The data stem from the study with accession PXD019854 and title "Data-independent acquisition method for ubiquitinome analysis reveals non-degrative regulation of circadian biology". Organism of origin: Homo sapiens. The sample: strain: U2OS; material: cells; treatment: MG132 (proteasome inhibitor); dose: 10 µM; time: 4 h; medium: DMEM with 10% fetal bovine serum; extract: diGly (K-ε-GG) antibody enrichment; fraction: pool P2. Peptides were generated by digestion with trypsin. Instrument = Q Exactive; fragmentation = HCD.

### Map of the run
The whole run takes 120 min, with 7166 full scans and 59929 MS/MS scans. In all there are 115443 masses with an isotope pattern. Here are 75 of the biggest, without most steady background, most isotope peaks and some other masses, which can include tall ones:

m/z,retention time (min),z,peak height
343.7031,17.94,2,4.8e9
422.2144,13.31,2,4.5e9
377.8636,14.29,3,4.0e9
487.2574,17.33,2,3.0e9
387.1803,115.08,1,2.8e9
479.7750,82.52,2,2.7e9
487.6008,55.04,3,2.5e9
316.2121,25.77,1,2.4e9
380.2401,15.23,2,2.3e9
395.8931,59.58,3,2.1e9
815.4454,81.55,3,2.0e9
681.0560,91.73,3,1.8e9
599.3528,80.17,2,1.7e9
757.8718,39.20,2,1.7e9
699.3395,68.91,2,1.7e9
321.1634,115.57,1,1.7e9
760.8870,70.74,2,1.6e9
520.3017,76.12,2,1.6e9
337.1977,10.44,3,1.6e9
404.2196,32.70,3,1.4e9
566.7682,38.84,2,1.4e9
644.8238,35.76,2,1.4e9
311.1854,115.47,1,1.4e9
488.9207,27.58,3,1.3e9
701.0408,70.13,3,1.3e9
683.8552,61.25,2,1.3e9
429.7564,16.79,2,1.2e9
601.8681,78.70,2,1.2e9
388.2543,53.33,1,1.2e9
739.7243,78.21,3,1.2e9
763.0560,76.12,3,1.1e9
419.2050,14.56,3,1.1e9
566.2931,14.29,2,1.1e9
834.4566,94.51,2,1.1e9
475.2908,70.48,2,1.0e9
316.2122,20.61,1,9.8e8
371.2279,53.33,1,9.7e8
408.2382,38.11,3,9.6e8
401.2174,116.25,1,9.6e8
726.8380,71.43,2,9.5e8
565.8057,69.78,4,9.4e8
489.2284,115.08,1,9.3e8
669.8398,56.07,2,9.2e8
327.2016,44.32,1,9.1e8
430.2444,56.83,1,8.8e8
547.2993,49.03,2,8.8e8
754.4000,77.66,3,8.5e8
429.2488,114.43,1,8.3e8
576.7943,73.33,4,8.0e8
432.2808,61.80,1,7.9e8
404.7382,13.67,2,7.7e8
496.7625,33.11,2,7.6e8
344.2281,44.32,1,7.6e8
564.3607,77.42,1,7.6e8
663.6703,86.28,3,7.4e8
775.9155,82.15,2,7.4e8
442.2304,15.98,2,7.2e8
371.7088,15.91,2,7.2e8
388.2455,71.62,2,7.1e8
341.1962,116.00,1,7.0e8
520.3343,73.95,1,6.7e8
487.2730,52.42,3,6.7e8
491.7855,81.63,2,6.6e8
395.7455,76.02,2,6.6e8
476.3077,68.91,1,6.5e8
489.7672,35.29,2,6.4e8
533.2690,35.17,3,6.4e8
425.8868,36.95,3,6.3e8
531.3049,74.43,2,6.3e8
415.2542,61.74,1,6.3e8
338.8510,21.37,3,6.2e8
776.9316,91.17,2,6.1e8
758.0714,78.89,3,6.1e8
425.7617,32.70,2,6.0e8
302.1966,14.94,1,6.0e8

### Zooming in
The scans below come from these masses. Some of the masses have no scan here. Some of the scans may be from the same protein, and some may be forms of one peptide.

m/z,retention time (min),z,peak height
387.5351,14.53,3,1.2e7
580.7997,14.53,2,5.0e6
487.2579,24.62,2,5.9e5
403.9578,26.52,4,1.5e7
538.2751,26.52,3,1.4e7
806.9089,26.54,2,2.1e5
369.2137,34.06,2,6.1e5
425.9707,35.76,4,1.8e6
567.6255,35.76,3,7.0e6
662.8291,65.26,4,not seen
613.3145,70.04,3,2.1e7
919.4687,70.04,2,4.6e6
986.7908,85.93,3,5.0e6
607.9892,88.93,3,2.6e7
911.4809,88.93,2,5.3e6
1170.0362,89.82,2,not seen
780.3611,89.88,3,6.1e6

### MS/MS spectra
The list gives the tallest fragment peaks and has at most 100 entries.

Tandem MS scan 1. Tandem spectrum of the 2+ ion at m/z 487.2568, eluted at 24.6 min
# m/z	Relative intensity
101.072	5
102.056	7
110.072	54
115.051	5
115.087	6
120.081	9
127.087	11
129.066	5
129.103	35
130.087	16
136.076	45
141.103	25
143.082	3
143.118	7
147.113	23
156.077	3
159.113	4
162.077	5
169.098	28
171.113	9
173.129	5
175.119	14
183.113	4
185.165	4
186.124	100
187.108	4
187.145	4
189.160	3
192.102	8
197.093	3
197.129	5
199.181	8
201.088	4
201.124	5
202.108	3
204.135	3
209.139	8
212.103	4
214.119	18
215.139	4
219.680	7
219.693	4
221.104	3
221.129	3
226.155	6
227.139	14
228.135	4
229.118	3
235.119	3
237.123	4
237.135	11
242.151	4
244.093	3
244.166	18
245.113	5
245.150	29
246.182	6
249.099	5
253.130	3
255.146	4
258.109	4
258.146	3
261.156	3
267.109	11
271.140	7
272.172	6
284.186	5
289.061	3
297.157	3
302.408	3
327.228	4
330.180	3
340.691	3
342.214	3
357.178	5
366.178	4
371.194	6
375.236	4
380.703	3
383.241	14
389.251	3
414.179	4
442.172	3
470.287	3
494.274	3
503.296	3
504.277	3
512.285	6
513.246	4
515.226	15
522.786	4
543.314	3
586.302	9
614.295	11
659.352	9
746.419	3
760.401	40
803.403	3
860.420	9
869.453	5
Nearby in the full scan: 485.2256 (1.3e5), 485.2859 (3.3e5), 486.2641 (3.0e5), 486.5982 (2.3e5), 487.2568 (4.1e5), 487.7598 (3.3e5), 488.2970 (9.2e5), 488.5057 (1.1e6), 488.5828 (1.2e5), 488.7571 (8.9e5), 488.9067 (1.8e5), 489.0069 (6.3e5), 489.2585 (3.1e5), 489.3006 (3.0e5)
Fragment ions: 147.11 is y1; 246.18 is y2; 383.24 is y3; 512.29 is y4; 659.35 is y5; 330.18 is y5^2+; 760.40 is y6; 380.70 is y6^2+; 214.12 is b2; 129.10 is y1-H2O; 130.09 is y1-NH3; 494.27 is y4-H2O; 197.09 is b2-NH3; 297.16 is b3-H2O; 186.12 is a2; 366.18 is internal-EHV; 414.18 is internal-FEH; 513.25 is internal-FEHV; 515.23 is internal-TFEH; 102.06 is immonium E; 110.07 is immonium H; 120.08 is immonium F
Proposed peptide: NVTFEHVK
Confidence: strong, 90%
Next best: none close
From: ATP-dependent zinc metalloprotease YME1L1 (YME1L1, Q96TA2)

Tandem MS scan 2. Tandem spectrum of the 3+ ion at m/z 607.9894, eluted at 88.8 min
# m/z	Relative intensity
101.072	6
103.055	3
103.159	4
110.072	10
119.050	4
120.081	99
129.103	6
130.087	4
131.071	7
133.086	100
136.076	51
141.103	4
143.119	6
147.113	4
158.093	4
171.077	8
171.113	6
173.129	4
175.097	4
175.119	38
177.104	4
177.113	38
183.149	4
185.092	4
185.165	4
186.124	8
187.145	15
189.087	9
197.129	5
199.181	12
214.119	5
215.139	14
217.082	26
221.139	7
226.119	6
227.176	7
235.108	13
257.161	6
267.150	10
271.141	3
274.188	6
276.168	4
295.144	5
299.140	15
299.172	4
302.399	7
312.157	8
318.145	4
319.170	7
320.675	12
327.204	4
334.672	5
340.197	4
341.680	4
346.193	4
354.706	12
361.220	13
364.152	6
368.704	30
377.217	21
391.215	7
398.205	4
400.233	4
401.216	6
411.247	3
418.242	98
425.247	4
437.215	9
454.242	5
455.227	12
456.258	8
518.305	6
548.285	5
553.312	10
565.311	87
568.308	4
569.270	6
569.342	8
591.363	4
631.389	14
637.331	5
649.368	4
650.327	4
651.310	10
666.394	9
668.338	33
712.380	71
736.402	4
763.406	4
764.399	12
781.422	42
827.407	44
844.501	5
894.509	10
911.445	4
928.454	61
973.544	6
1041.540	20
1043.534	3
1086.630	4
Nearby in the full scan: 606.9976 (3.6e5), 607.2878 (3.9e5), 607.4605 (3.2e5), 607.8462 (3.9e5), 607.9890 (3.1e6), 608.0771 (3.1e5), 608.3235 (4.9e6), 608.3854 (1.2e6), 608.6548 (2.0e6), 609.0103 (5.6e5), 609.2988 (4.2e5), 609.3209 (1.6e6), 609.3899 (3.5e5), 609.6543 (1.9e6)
Fragment ions: 175.12 is y1; 274.19 is y2; 361.22 is y3; 418.24 is y4; 565.31 is y5; 712.38 is y6; 827.41 is y7; 928.45 is y8; 1041.54 is y9; 455.23 is b3; 569.27 is b4; 668.34 is b5; 334.67 is b5^2+; 781.42 is b6; 391.22 is b6^2+; 894.51 is b7; 158.09 is y1-NH3; 257.16 is y2-NH3; 400.23 is y4-H2O; 401.22 is y4-NH3; 548.29 is y5-NH3; 437.22 is b3-H2O; 650.33 is b5-H2O; 651.31 is b5-NH3; 763.41 is b6-H2O; 764.40 is b6-NH3; 185.09 is a2; 186.12 is internal-NV-CO; 187.15 is internal-IT-CO; 189.09 is internal-TD-CO; 197.13 is internal-IT-H2O; 199.18 is internal-LI-CO; 214.12 is internal-NV; 215.14 is internal-IT; 217.08 is internal-TD; 227.18 is internal-LI; 267.15 is internal-FF-CO; 295.14 is internal-FF; 327.20 is internal-NVL; 340.20 is internal-PK[GG]; 364.15 is internal-TDF; 454.24 is internal-PK[GG]N; 456.26 is internal-K[GG]NV; 553.31 is internal-PK[GG]NV; 569.34 is internal-K[GG]NVL; 666.39 is internal-PK[GG]NVL; 120.08 is immonium F
Proposed peptide: DPK[GG]NVLITDFFGSVR
Confidence: very strong, 99%
Next best: none close
From: GPI-anchor transamidase (PIGK, Q92643)

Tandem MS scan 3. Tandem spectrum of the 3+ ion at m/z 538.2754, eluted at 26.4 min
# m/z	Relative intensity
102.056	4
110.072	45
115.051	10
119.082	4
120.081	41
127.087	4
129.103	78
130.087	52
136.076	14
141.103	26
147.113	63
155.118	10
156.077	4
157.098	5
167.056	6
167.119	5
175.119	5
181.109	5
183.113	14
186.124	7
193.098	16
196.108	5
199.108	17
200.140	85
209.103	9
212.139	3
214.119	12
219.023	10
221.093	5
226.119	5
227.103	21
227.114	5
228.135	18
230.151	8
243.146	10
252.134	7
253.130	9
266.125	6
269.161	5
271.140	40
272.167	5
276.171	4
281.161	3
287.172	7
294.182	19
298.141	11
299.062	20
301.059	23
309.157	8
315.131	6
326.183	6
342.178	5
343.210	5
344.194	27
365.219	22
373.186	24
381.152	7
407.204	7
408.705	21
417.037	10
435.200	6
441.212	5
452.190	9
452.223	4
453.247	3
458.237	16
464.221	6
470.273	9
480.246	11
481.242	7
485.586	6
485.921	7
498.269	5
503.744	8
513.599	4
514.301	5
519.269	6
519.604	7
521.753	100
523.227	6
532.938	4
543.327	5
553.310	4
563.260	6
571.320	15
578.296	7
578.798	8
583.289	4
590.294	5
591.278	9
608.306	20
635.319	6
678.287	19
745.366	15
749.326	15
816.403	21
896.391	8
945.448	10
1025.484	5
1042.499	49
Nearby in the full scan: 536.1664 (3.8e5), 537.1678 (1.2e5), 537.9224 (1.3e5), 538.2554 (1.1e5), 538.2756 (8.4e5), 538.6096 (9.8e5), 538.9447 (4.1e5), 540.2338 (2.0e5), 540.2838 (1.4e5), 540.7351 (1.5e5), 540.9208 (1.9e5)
Fragment ions: 147.11 is y1; 294.18 is y2; 365.22 is y3; 183.11 is y3^2+; 480.25 is y4; 608.31 is y5; 745.37 is y6; 373.19 is y6^2+; 816.40 is y7; 408.71 is y7^2+; 945.45 is y8; 1042.50 is y9; 521.75 is y9^2+; 578.30 is y10^2+; 635.32 is y11^2+; 344.19 is b2; 458.24 is b3; 571.32 is b4; 129.10 is y1-H2O; 130.09 is y1-NH3; 276.17 is y2-H2O; 590.29 is y5-H2O; 591.28 is y5-NH3; 464.22 is y8-H2O^2+; 326.18 is b2-H2O; 441.21 is b3-NH3; 553.31 is b4-H2O; 543.33 is a4; 181.11 is internal-AH-CO; 199.11 is internal-PE-CO; 200.14 is internal-NI-CO; 209.10 is internal-AH; 227.10 is internal-PE; 228.14 is internal-NI; 266.13 is internal-HQ; 298.14 is internal-PEA; 315.13 is internal-QDA; 381.15 is internal-HQD; 435.20 is internal-PEAH; 452.19 is internal-AHQD; 470.27 is internal-K[GG]NI; 563.26 is internal-PEAHQ; 678.29 is internal-PEAHQD; 102.06 is immonium E; 110.07 is immonium H; 120.08 is immonium F; 578.80 is y10^2+ isotope
Proposed peptide: TK[GG]NIPEAHQDAFK
Confidence: very strong, 99%
Next best: none close
From: ATP-dependent zinc metalloprotease YME1L1 (YME1L1, Q96TA2)

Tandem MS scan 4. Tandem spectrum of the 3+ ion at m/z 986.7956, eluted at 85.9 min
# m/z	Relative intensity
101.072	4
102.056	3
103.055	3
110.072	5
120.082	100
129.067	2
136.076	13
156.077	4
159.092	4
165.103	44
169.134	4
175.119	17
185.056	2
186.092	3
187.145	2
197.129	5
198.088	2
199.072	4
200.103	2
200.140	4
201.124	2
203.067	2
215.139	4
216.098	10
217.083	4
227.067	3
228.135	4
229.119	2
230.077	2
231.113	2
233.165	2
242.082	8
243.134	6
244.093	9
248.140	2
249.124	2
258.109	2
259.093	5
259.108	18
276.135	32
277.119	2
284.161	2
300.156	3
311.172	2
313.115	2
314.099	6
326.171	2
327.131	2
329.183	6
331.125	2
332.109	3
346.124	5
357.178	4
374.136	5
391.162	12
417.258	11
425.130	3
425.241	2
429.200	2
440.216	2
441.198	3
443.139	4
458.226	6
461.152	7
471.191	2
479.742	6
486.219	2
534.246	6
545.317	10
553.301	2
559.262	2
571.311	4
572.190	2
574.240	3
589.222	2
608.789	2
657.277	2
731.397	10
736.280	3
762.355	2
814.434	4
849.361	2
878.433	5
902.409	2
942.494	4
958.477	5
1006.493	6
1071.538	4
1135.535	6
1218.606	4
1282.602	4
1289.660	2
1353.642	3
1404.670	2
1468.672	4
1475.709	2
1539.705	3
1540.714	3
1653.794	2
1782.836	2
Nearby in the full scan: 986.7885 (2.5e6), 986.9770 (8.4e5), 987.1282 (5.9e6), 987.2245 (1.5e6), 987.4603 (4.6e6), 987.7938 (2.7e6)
Fragment ions: 175.12 is y1; 417.26 is y2; 545.32 is y3; 731.40 is y4; 878.43 is y5; 1006.49 is y6; 1135.54 is y7; 1282.60 is y8; 1353.64 is y9; 1468.67 is y10; 1539.71 is y11; 276.14 is b2; 391.16 is b3; 736.28 is b6; 849.36 is b7; 814.43 is y5-CH4SO; 942.49 is y6-CH4SO; 1071.54 is y7-CH4SO; 559.26 is y7-H2O^2+; 1218.61 is y8-CH4SO; 1404.67 is y10-CH4SO; 1475.71 is y11-CH4SO; 259.11 is b2-NH3; 374.14 is b3-NH3; 589.22 is b5-H2O; 248.14 is a2; 185.06 is internal-DS-H2O; 187.15 is internal-IT-CO; 197.13 is internal-IT-H2O; 198.09 is internal-TN-H2O; 199.07 is internal-SE-H2O; 200.14 is internal-NI-CO; 203.07 is internal-DS; 215.14 is internal-IT; 216.10 is internal-TN; 217.08 is internal-SE; 228.14 is internal-NI; 243.13 is internal-EI; 244.09 is internal-QD; 249.12 is internal-FE-CO; 258.11 is internal-EQ; 259.09 is internal-EE; 277.12 is internal-FE; 300.16 is internal-LAD; 311.17 is internal-ITN-H2O; 313.12 is internal-QDS-H2O; 314.10 is internal-DSE-H2O; 329.18 is internal-ITN; 331.13 is internal-QDS; 332.11 is internal-DSE; 346.12 is internal-SEE; 357.18 is internal-NIE; 429.20 is internal-ELAD; 458.23 is internal-EITN; 461.15 is internal-DSEE; 101.07 is immonium Q; 102.06 is immonium E; 120.08 is immonium F; 159.09 is immonium W; 1540.71 is y11 isotope
Proposed peptide: FQDSEEITNIELADAFEQM[Oxidation]WQK[GG]R
Confidence: very strong, 99%
Next best: none close
From: GPI-anchor transamidase (PIGK, Q92643)

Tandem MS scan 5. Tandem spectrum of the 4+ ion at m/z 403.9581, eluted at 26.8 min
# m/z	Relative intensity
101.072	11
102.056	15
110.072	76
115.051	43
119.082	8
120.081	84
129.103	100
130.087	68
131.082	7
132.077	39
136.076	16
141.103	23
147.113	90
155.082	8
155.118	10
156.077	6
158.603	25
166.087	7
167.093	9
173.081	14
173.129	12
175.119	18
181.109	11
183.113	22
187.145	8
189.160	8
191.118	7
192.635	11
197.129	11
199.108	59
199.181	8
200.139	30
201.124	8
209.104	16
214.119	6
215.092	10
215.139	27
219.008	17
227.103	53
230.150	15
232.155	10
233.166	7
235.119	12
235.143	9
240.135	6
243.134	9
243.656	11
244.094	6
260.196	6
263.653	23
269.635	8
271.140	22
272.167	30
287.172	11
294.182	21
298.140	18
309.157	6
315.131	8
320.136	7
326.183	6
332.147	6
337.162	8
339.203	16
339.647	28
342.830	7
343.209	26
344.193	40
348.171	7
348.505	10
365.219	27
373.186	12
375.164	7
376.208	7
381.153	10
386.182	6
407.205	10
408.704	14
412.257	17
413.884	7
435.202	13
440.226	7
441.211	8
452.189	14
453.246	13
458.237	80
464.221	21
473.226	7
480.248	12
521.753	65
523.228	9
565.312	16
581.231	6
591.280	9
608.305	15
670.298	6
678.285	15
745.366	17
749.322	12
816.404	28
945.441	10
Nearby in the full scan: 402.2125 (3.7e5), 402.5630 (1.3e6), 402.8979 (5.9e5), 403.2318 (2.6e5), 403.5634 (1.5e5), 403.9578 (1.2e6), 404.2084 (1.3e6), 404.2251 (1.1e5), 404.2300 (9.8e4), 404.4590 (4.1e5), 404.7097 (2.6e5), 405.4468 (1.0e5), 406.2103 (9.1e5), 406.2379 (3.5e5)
The same neutral mass as scan 3, in a different charge state and at about the same time. Shared peaks include scan 3's y4, y5, y6, y6^2+, y7, y7^2+, y8 and y9^2+.
Fragment ions: 147.11 is y1; 294.18 is y2; 365.22 is y3; 183.11 is y3^2+; 480.25 is y4; 608.31 is y5; 745.37 is y6; 373.19 is y6^2+; 816.40 is y7; 408.70 is y7^2+; 945.44 is y8; 473.23 is y8^2+; 521.75 is y9^2+; 348.17 is y9^3+; 344.19 is b2; 458.24 is b3; 129.10 is y1-H2O; 130.09 is y1-NH3; 591.28 is y5-NH3; 464.22 is y8-H2O^2+; 326.18 is b2-H2O; 440.23 is b3-H2O; 441.21 is b3-NH3; 298.14 is internal-PEA; 315.13 is internal-QDA; 337.16 is internal-AHQ; 381.15 is internal-HQD; 435.20 is internal-PEAH; 452.19 is internal-AHQD; 678.29 is internal-PEAHQD; 101.07 is immonium Q; 102.06 is immonium E; 110.07 is immonium H; 120.08 is immonium F
Proposed peptide: TK[GG]NIPEAHQDAFK
Confidence: very strong, 99%
Next best: none close
From: ATP-dependent zinc metalloprotease YME1L1 (YME1L1, Q96TA2)

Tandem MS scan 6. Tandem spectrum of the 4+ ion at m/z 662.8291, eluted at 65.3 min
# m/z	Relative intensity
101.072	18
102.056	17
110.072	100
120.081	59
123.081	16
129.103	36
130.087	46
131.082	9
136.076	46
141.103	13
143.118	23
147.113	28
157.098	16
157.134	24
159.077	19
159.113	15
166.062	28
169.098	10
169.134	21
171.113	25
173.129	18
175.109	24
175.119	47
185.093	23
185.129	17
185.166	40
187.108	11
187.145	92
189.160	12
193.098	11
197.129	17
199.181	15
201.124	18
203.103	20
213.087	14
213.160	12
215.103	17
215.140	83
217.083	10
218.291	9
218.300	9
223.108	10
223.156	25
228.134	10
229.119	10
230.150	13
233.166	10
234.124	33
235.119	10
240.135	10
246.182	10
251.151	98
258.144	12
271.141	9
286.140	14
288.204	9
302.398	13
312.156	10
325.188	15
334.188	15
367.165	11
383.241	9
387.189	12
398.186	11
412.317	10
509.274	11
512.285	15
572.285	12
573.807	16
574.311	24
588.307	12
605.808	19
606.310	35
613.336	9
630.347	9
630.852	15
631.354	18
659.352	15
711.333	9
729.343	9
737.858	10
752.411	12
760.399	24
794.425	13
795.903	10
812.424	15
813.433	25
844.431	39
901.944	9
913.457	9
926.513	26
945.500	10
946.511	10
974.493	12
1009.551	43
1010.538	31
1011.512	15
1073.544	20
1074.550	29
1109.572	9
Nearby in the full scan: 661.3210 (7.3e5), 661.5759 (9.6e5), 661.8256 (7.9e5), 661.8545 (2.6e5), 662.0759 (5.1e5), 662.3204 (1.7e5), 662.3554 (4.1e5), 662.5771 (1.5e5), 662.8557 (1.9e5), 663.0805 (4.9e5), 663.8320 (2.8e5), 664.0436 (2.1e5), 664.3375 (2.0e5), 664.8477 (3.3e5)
Compared with scan 1, the neutral mass is about 1674.79 Da heavier. Shared peaks include scan 1's y1, y2, y3, y4, y5 and y6.
Fragment ions: 147.11 is y1; 246.18 is y2; 383.24 is y3; 512.29 is y4; 659.35 is y5; 760.40 is y6; 974.49 is y8; 795.90 is y12^2+; 844.43 is y13^2+; 901.94 is y14^2+; 203.10 is b2; 129.10 is y1-H2O; 130.09 is y1-NH3; 737.86 is y11-NH3^2+; 185.09 is b2-H2O; 286.14 is b3-H2O; 729.34 is b8-H2O; 175.11 is a2; 240.14 is internal-SAV-H2O; 258.14 is internal-SAV; 312.16 is internal-VDP; 325.19 is internal-PVQ; 387.19 is internal-TGLD; 101.07 is immonium Q; 102.06 is immonium E; 110.07 is immonium H; 120.08 is immonium F
Proposed peptide: TTTGLDSAVDPVQM[Oxidation]K[GG]N[Deamidated]VTFEHVK
Confidence: strong, 90%
Next best: none close
From: ATP-dependent zinc metalloprotease YME1L1 (YME1L1, Q96TA2)

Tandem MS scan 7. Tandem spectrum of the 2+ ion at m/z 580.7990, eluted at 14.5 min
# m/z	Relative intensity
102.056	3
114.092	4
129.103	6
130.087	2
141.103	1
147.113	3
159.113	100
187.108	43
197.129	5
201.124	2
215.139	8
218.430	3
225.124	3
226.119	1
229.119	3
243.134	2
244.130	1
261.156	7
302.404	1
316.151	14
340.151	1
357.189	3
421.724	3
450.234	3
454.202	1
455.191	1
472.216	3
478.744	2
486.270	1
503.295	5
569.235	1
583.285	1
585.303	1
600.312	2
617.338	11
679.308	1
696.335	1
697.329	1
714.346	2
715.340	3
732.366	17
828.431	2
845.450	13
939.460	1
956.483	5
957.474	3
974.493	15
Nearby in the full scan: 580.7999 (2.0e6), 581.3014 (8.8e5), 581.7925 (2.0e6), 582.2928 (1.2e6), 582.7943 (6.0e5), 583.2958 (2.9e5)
Fragment ions: 147.11 is y1; 261.16 is y2; 503.30 is y3; 617.34 is y4; 732.37 is y5; 845.45 is y6; 974.49 is y7; 187.11 is b2; 316.15 is b3; 129.10 is y1-H2O; 130.09 is y1-NH3; 244.13 is y2-NH3; 486.27 is y3-NH3; 600.31 is y4-NH3; 715.34 is y5-NH3; 828.43 is y6-NH3; 956.48 is y7-H2O; 957.47 is y7-NH3; 478.74 is y7-H2O^2+; 159.11 is a2; 201.12 is internal-VE-CO; 215.14 is internal-EI-CO; 225.12 is internal-EI-H2O; 229.12 is internal-VE; 243.13 is internal-EI; 357.19 is internal-NK[GG]; 472.22 is internal-DNK[GG]; 585.30 is internal-IDNK[GG]; 102.06 is immonium E
Proposed peptide: SVEIDNK[GG]NK
Confidence: very strong, 99%
Next best: none close
From: ATP-dependent zinc metalloprotease YME1L1 (YME1L1, Q96TA2)

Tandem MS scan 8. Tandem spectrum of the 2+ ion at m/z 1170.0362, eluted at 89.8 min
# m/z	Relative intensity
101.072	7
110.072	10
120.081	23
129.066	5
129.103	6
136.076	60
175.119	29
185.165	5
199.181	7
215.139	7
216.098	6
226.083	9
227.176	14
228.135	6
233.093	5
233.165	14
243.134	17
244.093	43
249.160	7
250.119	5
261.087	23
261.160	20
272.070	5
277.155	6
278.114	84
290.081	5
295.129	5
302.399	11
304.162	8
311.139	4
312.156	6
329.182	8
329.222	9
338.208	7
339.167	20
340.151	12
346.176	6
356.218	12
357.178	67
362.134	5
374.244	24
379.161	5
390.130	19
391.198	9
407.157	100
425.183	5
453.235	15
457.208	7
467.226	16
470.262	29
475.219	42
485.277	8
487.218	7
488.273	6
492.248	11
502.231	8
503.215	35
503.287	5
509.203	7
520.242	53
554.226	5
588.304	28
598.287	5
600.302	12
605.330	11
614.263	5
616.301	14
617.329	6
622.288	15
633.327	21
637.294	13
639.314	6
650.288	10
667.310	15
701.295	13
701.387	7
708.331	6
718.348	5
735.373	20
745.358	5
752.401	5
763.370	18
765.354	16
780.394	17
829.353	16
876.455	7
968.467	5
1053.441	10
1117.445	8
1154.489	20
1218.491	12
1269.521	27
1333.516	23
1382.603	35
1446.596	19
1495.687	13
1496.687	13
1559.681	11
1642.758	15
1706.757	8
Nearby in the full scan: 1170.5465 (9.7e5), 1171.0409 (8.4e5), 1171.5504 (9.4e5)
Fragment ions: 175.12 is y1; 304.16 is y2; 467.23 is y3; 614.26 is y4; 701.30 is y5; 829.35 is y7; 1117.45 is y9; 1218.49 is y10; 1333.52 is y11; 1446.60 is y12; 1559.68 is y13; 1706.76 is y14; 278.11 is b2; 407.16 is b3; 520.24 is b4; 633.33 is b5; 780.39 is b6; 637.29 is y5-CH4SO; 708.33 is y6-CH4SO; 765.35 is y7-CH4SO; 1053.44 is y9-CH4SO; 1154.49 is y10-CH4SO; 1269.52 is y11-CH4SO; 1382.60 is y12-CH4SO; 1495.69 is y13-CH4SO; 1642.76 is y14-CH4SO; 261.09 is b2-NH3; 390.13 is b3-NH3; 502.23 is b4-H2O; 503.22 is b4-NH3; 616.30 is b5-NH3; 763.37 is b6-NH3; 876.46 is b7-NH3; 250.12 is a2; 379.16 is a3; 492.25 is a4; 605.33 is a5; 752.40 is a6; 129.07 is internal-GA; 199.18 is internal-LL-CO; 215.14 is internal-EL-CO; 216.10 is internal-GAS; 226.08 is internal-NE-H2O; 227.18 is internal-LL; 233.17 is internal-LF-CO; 243.13 is internal-EL; 244.09 is internal-NE; 261.16 is internal-LF; 338.21 is internal-ELL-H2O; 339.17 is internal-NEL-H2O; 356.22 is internal-ELL; 357.18 is internal-NEL; 374.24 is internal-LLF; 470.26 is internal-NELL; 503.29 is internal-ELLF; 101.07 is immonium Q; 120.08 is immonium F; 136.08 is immonium Y; 1496.69 is y13-CH4SO isotope
Proposed peptide: YNELLFIIDTC[Carbamidomethyl]QGASM[Oxidation]YER
Confidence: very strong, 99%
Next best: none close
From: GPI-anchor transamidase (PIGK, Q92643)

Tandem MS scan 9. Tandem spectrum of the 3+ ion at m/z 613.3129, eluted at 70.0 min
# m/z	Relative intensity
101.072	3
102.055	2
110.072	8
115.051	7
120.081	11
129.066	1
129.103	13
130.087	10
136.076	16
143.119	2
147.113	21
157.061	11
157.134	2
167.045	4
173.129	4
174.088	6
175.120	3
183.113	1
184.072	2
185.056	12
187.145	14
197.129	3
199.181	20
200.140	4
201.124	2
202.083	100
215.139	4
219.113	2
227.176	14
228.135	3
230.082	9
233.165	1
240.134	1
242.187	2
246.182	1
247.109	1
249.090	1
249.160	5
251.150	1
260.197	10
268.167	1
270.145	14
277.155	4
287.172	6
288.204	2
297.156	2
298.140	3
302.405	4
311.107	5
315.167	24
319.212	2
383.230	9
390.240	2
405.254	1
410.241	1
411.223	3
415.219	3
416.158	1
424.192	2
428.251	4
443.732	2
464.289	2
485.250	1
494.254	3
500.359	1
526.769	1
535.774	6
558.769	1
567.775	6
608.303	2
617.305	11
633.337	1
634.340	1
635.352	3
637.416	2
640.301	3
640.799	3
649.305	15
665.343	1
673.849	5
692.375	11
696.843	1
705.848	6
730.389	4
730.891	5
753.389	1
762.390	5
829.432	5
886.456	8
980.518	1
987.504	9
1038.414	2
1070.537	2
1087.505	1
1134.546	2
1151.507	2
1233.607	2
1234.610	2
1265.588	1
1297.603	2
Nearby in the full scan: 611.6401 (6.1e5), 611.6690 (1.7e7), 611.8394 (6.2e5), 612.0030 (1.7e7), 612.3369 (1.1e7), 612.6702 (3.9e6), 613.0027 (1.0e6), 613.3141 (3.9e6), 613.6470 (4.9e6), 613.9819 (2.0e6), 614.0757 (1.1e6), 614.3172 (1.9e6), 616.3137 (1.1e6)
Fragment ions: 147.11 is y1; 260.20 is y2; 464.29 is y4; 635.35 is y6; 692.38 is y7; 829.43 is y8; 415.22 is y8^2+; 886.46 is y9; 443.73 is y9^2+; 987.50 is y10; 494.25 is y10^2+; 1134.55 is y11; 567.78 is y11^2+; 1297.60 is y12; 649.31 is y12^2+; 705.85 is y13^2+; 762.39 is y14^2+; 202.08 is b2; 315.17 is b3; 428.25 is b4; 129.10 is y1-H2O; 130.09 is y1-NH3; 242.19 is y2-H2O; 390.24 is y3-NH3; 485.25 is y10-H2O^2+; 1070.54 is y11-CH4SO; 535.77 is y11-CH4SO^2+; 558.77 is y11-H2O^2+; 1233.61 is y12-CH4SO; 617.31 is y12-CH4SO^2+; 640.30 is y12-H2O^2+; 673.85 is y13-CH4SO^2+; 696.84 is y13-H2O^2+; 730.39 is y14-CH4SO^2+; 753.39 is y14-H2O^2+; 184.07 is b2-H2O; 185.06 is b2-NH3; 297.16 is b3-H2O; 298.14 is b3-NH3; 410.24 is b4-H2O; 411.22 is b4-NH3; 174.09 is a2; 287.17 is a3; 115.05 is internal-GG; 199.18 is internal-IL-CO; 200.14 is internal-NI-CO; 227.18 is internal-IL; 228.14 is internal-NI; 249.09 is internal-M[Oxidation]T; 249.16 is internal-IY-CO; 277.16 is internal-IY; 311.11 is internal-YM[Oxidation]; 424.19 is internal-IYM[Oxidation]; 110.07 is immonium H; 120.08 is immonium F; 136.08 is immonium Y; 640.80 is y12-H2O^2+ isotope; 730.89 is y14-CH4SO^2+ isotope; 1234.61 is y12-CH4SO isotope
Proposed peptide: SNILIYM[Oxidation]TGHGGNGFLK
Confidence: very strong, 99%
Next best: none close
From: GPI-anchor transamidase (PIGK, Q92643)

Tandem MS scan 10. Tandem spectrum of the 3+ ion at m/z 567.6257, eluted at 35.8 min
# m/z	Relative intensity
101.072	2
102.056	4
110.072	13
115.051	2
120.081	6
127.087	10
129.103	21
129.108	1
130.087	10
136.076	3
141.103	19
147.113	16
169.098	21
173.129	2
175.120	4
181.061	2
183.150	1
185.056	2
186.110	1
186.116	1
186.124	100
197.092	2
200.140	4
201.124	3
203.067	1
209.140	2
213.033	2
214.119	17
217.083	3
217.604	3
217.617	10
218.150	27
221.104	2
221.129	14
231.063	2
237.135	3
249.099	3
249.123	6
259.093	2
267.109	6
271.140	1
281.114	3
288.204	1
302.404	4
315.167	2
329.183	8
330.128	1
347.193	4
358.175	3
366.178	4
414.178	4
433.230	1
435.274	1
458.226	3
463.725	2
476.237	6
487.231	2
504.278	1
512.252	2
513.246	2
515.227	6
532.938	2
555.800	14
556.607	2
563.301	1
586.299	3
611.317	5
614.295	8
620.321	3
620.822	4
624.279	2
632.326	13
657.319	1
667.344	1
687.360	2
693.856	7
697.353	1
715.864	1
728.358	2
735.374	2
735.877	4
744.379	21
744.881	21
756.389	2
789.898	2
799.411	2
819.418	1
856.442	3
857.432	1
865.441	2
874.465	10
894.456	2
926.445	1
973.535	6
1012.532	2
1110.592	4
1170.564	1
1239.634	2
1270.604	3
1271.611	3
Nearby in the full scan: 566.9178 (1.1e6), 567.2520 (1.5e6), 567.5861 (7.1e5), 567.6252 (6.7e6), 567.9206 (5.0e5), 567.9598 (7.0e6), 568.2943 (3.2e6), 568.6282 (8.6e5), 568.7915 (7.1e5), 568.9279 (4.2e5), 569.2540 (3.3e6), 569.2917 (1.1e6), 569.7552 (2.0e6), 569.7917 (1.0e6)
Relative to scan 1, the neutral mass is about 727.36 Da heavier. Shared peaks include scan 1's b2 and y1. Shifted by that mass, divided by the ion's charge: that scan's y2 to 973.54 (y8 here), y3 to 1110.59 (y9 here), y4 to 1239.63 (y10 here), y5^2+ to 693.86 (y11^2+ here), y6^2+ to 744.38 (y12^2+ here).
Fragment ions: 147.11 is y1; 218.15 is y2; 347.19 is y3; 476.24 is y4; 632.33 is y6; 874.47 is y7; 973.54 is y8; 1110.59 is y9; 555.80 is y9^2+; 1239.63 is y10; 620.32 is y10^2+; 693.86 is y11^2+; 744.38 is y12^2+; 214.12 is b2; 315.17 is b3; 129.10 is y1-H2O; 130.09 is y1-NH3; 200.14 is y2-H2O; 201.12 is y2-NH3; 329.18 is y3-H2O; 458.23 is y4-H2O; 857.43 is y7-NH3; 611.32 is y10-H2O^2+; 735.37 is y12-H2O^2+; 197.09 is b2-NH3; 186.12 is a2; 209.14 is internal-HV-CO; 221.13 is internal-TF-CO; 237.14 is internal-HV; 249.10 is internal-EH-H2O; 249.12 is internal-TF; 259.09 is internal-EE; 267.11 is internal-EH; 330.13 is internal-EEA; 366.18 is internal-EHV; 414.18 is internal-FEH; 513.25 is internal-FEHV; 515.23 is internal-TFEH; 102.06 is immonium E; 110.07 is immonium H; 120.08 is immonium F; 620.82 is y10^2+ isotope; 744.88 is y12^2+ isotope
Proposed peptide: NVTFEHVK[GG]GVEEAK
Confidence: very strong, 99%
Next best: none close
From: ATP-dependent zinc metalloprotease YME1L1 (YME1L1, Q96TA2)

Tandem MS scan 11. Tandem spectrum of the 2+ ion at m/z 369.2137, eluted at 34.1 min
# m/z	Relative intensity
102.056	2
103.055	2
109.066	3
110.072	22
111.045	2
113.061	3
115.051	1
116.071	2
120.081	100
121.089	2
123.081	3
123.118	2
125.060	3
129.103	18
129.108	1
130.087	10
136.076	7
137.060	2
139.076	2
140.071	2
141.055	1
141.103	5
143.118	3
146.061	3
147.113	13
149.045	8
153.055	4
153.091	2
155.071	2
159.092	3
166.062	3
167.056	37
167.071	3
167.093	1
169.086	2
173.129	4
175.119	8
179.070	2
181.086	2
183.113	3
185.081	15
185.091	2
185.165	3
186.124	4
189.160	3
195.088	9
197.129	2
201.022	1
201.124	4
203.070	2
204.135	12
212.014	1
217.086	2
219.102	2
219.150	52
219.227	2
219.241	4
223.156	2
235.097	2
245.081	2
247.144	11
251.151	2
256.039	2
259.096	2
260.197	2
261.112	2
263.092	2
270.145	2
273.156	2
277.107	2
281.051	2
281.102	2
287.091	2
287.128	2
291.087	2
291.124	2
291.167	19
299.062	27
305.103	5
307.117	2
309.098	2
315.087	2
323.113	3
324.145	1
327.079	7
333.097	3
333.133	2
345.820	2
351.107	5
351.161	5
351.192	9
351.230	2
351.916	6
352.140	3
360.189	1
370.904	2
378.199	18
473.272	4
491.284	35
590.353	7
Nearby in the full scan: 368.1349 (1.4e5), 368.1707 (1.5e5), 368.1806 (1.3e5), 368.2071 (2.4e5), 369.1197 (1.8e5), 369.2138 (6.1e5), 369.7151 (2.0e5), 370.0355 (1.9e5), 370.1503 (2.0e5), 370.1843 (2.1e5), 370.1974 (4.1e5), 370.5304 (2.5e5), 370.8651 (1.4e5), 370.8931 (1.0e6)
Fragment ions: 147.11 is y1; 204.14 is y2; 291.17 is y3; 378.20 is y4; 491.28 is y5; 590.35 is y6; 247.14 is b2; 129.10 is y1-H2O; 130.09 is y1-NH3; 186.12 is y2-H2O; 273.16 is y3-H2O; 360.19 is y4-H2O; 473.27 is y5-H2O; 219.15 is a2; 173.13 is internal-LS-CO; 183.11 is internal-LS-H2O; 201.12 is internal-LS; 120.08 is immonium F
Proposed peptide: FVLSSGK
Confidence: strong, 95%
Next best: none close
From: Calreticulin (CALR, P27797)

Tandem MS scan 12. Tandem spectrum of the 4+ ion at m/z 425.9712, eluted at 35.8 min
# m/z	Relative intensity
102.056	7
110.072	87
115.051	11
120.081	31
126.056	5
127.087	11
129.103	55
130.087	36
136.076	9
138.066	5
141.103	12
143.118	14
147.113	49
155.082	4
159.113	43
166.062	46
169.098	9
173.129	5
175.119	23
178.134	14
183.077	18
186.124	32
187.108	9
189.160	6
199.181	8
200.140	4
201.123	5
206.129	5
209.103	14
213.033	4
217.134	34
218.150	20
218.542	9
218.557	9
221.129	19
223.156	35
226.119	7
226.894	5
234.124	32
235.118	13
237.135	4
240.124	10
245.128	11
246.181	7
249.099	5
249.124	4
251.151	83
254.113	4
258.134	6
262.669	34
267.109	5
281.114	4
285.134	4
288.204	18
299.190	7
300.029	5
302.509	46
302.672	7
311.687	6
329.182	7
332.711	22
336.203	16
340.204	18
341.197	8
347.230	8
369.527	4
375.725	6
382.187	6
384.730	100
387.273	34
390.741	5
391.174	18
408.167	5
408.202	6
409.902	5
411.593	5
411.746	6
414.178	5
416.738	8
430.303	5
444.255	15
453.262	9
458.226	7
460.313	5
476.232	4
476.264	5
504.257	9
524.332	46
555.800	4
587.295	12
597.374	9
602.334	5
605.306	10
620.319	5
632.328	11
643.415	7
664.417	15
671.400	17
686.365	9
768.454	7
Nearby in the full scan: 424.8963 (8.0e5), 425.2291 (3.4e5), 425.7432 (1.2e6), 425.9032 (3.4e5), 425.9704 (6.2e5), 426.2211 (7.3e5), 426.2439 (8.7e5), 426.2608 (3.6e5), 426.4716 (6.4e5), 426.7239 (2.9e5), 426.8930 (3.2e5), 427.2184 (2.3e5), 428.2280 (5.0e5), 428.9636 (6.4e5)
Same neutral mass as scan 10, in a different charge state and at about the same time. Shared peaks include that scan's y1, y2, y4, y6, y9^2+ and y10^2+.
Fragment ions: 147.11 is y1; 218.15 is y2; 476.23 is y4; 632.33 is y6; 555.80 is y9^2+; 620.32 is y10^2+; 129.10 is y1-H2O; 130.09 is y1-NH3; 200.14 is y2-H2O; 201.12 is y2-NH3; 329.18 is y3-H2O; 458.23 is y4-H2O; 186.12 is a2; 102.06 is immonium E; 110.07 is immonium H; 120.08 is immonium F
Proposed peptide: NVTFEHVK[GG]GVEEAK
Confidence: strong, 90%
Next best: none close
From: ATP-dependent zinc metalloprotease YME1L1 (YME1L1, Q96TA2)

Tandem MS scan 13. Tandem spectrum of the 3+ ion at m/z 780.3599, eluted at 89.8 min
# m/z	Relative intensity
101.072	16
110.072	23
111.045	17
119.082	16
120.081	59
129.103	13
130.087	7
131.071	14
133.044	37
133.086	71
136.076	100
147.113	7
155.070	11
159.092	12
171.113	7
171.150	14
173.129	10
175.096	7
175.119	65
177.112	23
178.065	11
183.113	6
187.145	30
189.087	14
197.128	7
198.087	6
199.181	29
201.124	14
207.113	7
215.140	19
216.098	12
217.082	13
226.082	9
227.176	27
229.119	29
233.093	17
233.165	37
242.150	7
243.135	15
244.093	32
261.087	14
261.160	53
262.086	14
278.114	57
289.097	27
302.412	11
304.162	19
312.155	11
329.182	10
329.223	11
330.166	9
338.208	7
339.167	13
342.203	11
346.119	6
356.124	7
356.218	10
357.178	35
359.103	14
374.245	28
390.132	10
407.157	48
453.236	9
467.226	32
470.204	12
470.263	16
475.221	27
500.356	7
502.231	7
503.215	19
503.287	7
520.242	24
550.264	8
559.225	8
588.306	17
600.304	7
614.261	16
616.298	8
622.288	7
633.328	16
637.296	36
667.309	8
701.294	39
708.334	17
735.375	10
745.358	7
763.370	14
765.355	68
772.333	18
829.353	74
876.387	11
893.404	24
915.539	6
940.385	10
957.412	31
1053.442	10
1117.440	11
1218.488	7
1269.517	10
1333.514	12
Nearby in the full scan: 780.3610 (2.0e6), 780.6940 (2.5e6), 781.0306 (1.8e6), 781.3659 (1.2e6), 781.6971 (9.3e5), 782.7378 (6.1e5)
The same neutral mass as scan 8, in a different charge state and at about the same time. The peaks in common include scan 8's y2, y3, y4, y5, y7, y9, y10 and y11.
Fragment ions: 175.12 is y1; 304.16 is y2; 467.23 is y3; 614.26 is y4; 701.29 is y5; 772.33 is y6; 829.35 is y7; 957.41 is y8; 1117.44 is y9; 559.23 is y9^2+; 1218.49 is y10; 1333.51 is y11; 278.11 is b2; 407.16 is b3; 520.24 is b4; 633.33 is b5; 550.26 is y4-CH4SO; 637.30 is y5-CH4SO; 708.33 is y6-CH4SO; 765.36 is y7-CH4SO; 940.39 is y8-NH3; 470.20 is y8-H2O^2+; 1053.44 is y9-CH4SO; 1269.52 is y11-CH4SO; 261.09 is b2-NH3; 390.13 is b3-NH3; 502.23 is b4-H2O; 503.22 is b4-NH3; 616.30 is b5-NH3; 763.37 is b6-NH3; 198.09 is internal-GAS-H2O; 216.10 is internal-GAS; 312.16 is internal-IDT-H2O; 330.17 is internal-IDT; 338.21 is internal-ELL-H2O; 339.17 is internal-NEL-H2O; 342.20 is internal-IID; 346.12 is internal-C[Carbamidomethyl]QG; 356.22 is internal-ELL; 357.18 is internal-NEL; 374.25 is internal-LLF; 470.26 is internal-NELL; 503.29 is internal-ELLF; 101.07 is immonium Q; 120.08 is immonium F; 133.04 is immonium C(cam); 136.08 is immonium Y
Proposed peptide: YNELLFIIDTC[Carbamidomethyl]QGASM[Oxidation]YER
Confidence: very strong, 99%
Next best: none close
From: GPI-anchor transamidase (PIGK, Q92643)

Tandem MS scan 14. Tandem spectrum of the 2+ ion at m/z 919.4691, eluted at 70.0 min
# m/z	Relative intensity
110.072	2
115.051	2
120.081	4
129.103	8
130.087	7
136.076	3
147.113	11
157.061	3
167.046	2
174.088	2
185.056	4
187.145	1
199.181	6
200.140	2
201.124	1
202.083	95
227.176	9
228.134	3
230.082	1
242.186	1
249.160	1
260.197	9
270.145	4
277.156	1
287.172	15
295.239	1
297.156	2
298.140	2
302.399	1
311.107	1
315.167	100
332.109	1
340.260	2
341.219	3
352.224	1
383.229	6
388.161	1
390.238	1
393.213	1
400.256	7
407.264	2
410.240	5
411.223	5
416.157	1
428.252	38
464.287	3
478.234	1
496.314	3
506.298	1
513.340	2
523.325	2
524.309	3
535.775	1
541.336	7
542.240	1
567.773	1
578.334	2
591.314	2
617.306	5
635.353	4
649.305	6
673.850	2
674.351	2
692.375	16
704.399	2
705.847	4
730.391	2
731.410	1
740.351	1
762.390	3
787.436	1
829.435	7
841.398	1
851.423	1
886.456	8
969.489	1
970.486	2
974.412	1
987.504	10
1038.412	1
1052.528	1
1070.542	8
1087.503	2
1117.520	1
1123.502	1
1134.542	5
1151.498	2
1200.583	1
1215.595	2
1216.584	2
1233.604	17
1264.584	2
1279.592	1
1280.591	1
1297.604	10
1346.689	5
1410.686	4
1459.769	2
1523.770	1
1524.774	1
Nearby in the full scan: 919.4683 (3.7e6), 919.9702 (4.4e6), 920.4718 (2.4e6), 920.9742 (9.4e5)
Same neutral mass as scan 9, at another charge and at about the same time. Recurring here: that scan's y9, y10, y11, y11^2+, y12, y12^2+, y13^2+ and y14^2+.
Fragment ions: 147.11 is y1; 260.20 is y2; 407.26 is y3; 464.29 is y4; 578.33 is y5; 635.35 is y6; 692.38 is y7; 829.44 is y8; 886.46 is y9; 987.50 is y10; 1134.54 is y11; 567.77 is y11^2+; 1297.60 is y12; 649.31 is y12^2+; 1410.69 is y13; 705.85 is y13^2+; 1523.77 is y14; 762.39 is y14^2+; 202.08 is b2; 315.17 is b3; 428.25 is b4; 541.34 is b5; 704.40 is b6; 129.10 is y1-H2O; 130.09 is y1-NH3; 242.19 is y2-H2O; 390.24 is y3-NH3; 969.49 is y10-H2O; 1070.54 is y11-CH4SO; 1117.52 is y11-NH3; 535.78 is y11-CH4SO^2+; 1233.60 is y12-CH4SO; 1279.59 is y12-H2O; 617.31 is y12-CH4SO^2+; 1346.69 is y13-CH4SO; 673.85 is y13-CH4SO^2+; 1459.77 is y14-CH4SO; 730.39 is y14-CH4SO^2+; 185.06 is b2-NH3; 297.16 is b3-H2O; 298.14 is b3-NH3; 410.24 is b4-H2O; 411.22 is b4-NH3; 523.33 is b5-H2O; 524.31 is b5-NH3; 787.44 is b7-CH4SO; 174.09 is a2; 287.17 is a3; 400.26 is a4; 513.34 is a5; 115.05 is internal-GG; 199.18 is internal-IL-CO; 200.14 is internal-NI-CO; 227.18 is internal-IL; 228.13 is internal-NI; 249.16 is internal-IY-CO; 277.16 is internal-IY; 311.11 is internal-YM[Oxidation]; 340.26 is internal-ILI; 341.22 is internal-NIL; 110.07 is immonium H; 120.08 is immonium F; 136.08 is immonium Y; 674.35 is y13-CH4SO^2+ isotope; 1280.59 is y12-H2O isotope; 1524.77 is y14 isotope
Proposed peptide: SNILIYM[Oxidation]TGHGGNGFLK
Confidence: very strong, 99%
Next best: none close
From: GPI-anchor transamidase (PIGK, Q92643)

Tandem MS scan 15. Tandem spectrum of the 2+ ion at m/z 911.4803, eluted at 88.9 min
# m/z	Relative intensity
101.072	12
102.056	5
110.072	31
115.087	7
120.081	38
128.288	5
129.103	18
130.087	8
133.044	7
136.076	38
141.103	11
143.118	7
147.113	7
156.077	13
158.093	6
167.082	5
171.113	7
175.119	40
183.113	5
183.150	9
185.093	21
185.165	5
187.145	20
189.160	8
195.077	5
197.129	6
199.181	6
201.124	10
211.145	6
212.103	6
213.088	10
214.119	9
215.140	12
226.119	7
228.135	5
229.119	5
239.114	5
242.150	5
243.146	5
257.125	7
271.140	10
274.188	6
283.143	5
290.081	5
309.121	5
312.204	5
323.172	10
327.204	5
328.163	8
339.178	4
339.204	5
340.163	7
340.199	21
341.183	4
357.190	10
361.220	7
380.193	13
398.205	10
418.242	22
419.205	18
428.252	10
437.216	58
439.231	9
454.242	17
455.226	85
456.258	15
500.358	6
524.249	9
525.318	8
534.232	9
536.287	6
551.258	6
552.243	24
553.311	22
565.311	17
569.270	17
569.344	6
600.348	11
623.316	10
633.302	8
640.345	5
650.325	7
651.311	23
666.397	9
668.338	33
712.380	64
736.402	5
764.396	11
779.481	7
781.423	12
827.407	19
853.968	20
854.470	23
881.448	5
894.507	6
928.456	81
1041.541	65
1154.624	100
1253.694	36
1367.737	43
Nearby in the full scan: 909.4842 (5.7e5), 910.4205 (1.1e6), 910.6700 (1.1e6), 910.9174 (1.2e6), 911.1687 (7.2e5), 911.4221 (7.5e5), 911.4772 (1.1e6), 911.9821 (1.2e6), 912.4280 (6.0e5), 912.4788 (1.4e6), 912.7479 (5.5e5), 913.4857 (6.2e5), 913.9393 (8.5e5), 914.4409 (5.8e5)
The same neutral mass as scan 2, at another charge and at about the same time. The peaks in common include scan 2's y2, y3, y4, y5, y6, y7, y8 and y9.
Fragment ions: 175.12 is y1; 274.19 is y2; 361.22 is y3; 418.24 is y4; 565.31 is y5; 712.38 is y6; 827.41 is y7; 928.46 is y8; 1041.54 is y9; 1154.62 is y10; 1253.69 is y11; 1367.74 is y12; 853.97 is y14^2+; 213.09 is b2; 455.23 is b3; 569.27 is b4; 668.34 is b5; 781.42 is b6; 894.51 is b7; 158.09 is y1-NH3; 195.08 is b2-H2O; 437.22 is b3-H2O; 551.26 is b4-H2O; 552.24 is b4-NH3; 650.33 is b5-H2O; 651.31 is b5-NH3; 764.40 is b6-NH3; 185.09 is a2; 640.35 is a5; 187.15 is internal-IT-CO; 197.13 is internal-IT-H2O; 214.12 is internal-NV; 215.14 is internal-IT; 312.20 is internal-PK[GG]-CO; 327.20 is internal-NVL; 340.20 is internal-PK[GG]; 357.19 is internal-K[GG]N; 454.24 is internal-PK[GG]N; 456.26 is internal-K[GG]NV; 553.31 is internal-PK[GG]NV; 569.34 is internal-K[GG]NVL; 666.40 is internal-PK[GG]NVL; 779.48 is internal-PK[GG]NVLI; 120.08 is immonium F; 854.47 is y14^2+ isotope
Proposed peptide: DPK[GG]NVLITDFFGSVR
Confidence: very strong, 99%
Next best: none close
From: GPI-anchor transamidase (PIGK, Q92643)

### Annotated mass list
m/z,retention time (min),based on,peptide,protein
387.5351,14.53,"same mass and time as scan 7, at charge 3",SVEIDNK[GG]NK,YME1L1
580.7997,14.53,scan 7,SVEIDNK[GG]NK,YME1L1
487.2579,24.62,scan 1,NVTFEHVK,YME1L1
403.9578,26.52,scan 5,TK[GG]NIPEAHQDAFK,YME1L1
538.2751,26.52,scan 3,TK[GG]NIPEAHQDAFK,YME1L1
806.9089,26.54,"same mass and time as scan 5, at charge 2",TK[GG]NIPEAHQDAFK,YME1L1
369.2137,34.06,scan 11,FVLSSGK,CALR
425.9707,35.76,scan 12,NVTFEHVK[GG]GVEEAK,YME1L1
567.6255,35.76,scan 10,NVTFEHVK[GG]GVEEAK,YME1L1
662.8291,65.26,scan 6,TTTGLDSAVDPVQM[Oxidation]K[GG]N[Deamidated]VTFEHVK,YME1L1
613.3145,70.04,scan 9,SNILIYM[Oxidation]TGHGGNGFLK,PIGK
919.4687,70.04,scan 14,SNILIYM[Oxidation]TGHGGNGFLK,PIGK
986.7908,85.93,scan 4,FQDSEEITNIELADAFEQM[Oxidation]WQK[GG]R,PIGK
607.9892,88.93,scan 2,DPK[GG]NVLITDFFGSVR,PIGK
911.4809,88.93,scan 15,DPK[GG]NVLITDFFGSVR,PIGK
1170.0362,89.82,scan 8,YNELLFIIDTC[Carbamidomethyl]QGASM[Oxidation]YER,PIGK
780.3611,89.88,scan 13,YNELLFIIDTC[Carbamidomethyl]QGASM[Oxidation]YER,PIGK

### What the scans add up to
- Scans 1, 3, 5, 6, 7, 10 and 12: 5 peptides of ATP-dependent zinc metalloprotease YME1L1 (YME1L1, Q96TA2). These scans cover residues 257-269, 320-348 and 585-593 of its 773 residues.
- Scans 2, 4, 8, 9, 13, 14 and 15: 4 peptides of GPI-anchor transamidase (PIGK, Q92643). These scans cover residues 155-194, 196-214 and 294-308 of its 395 residues.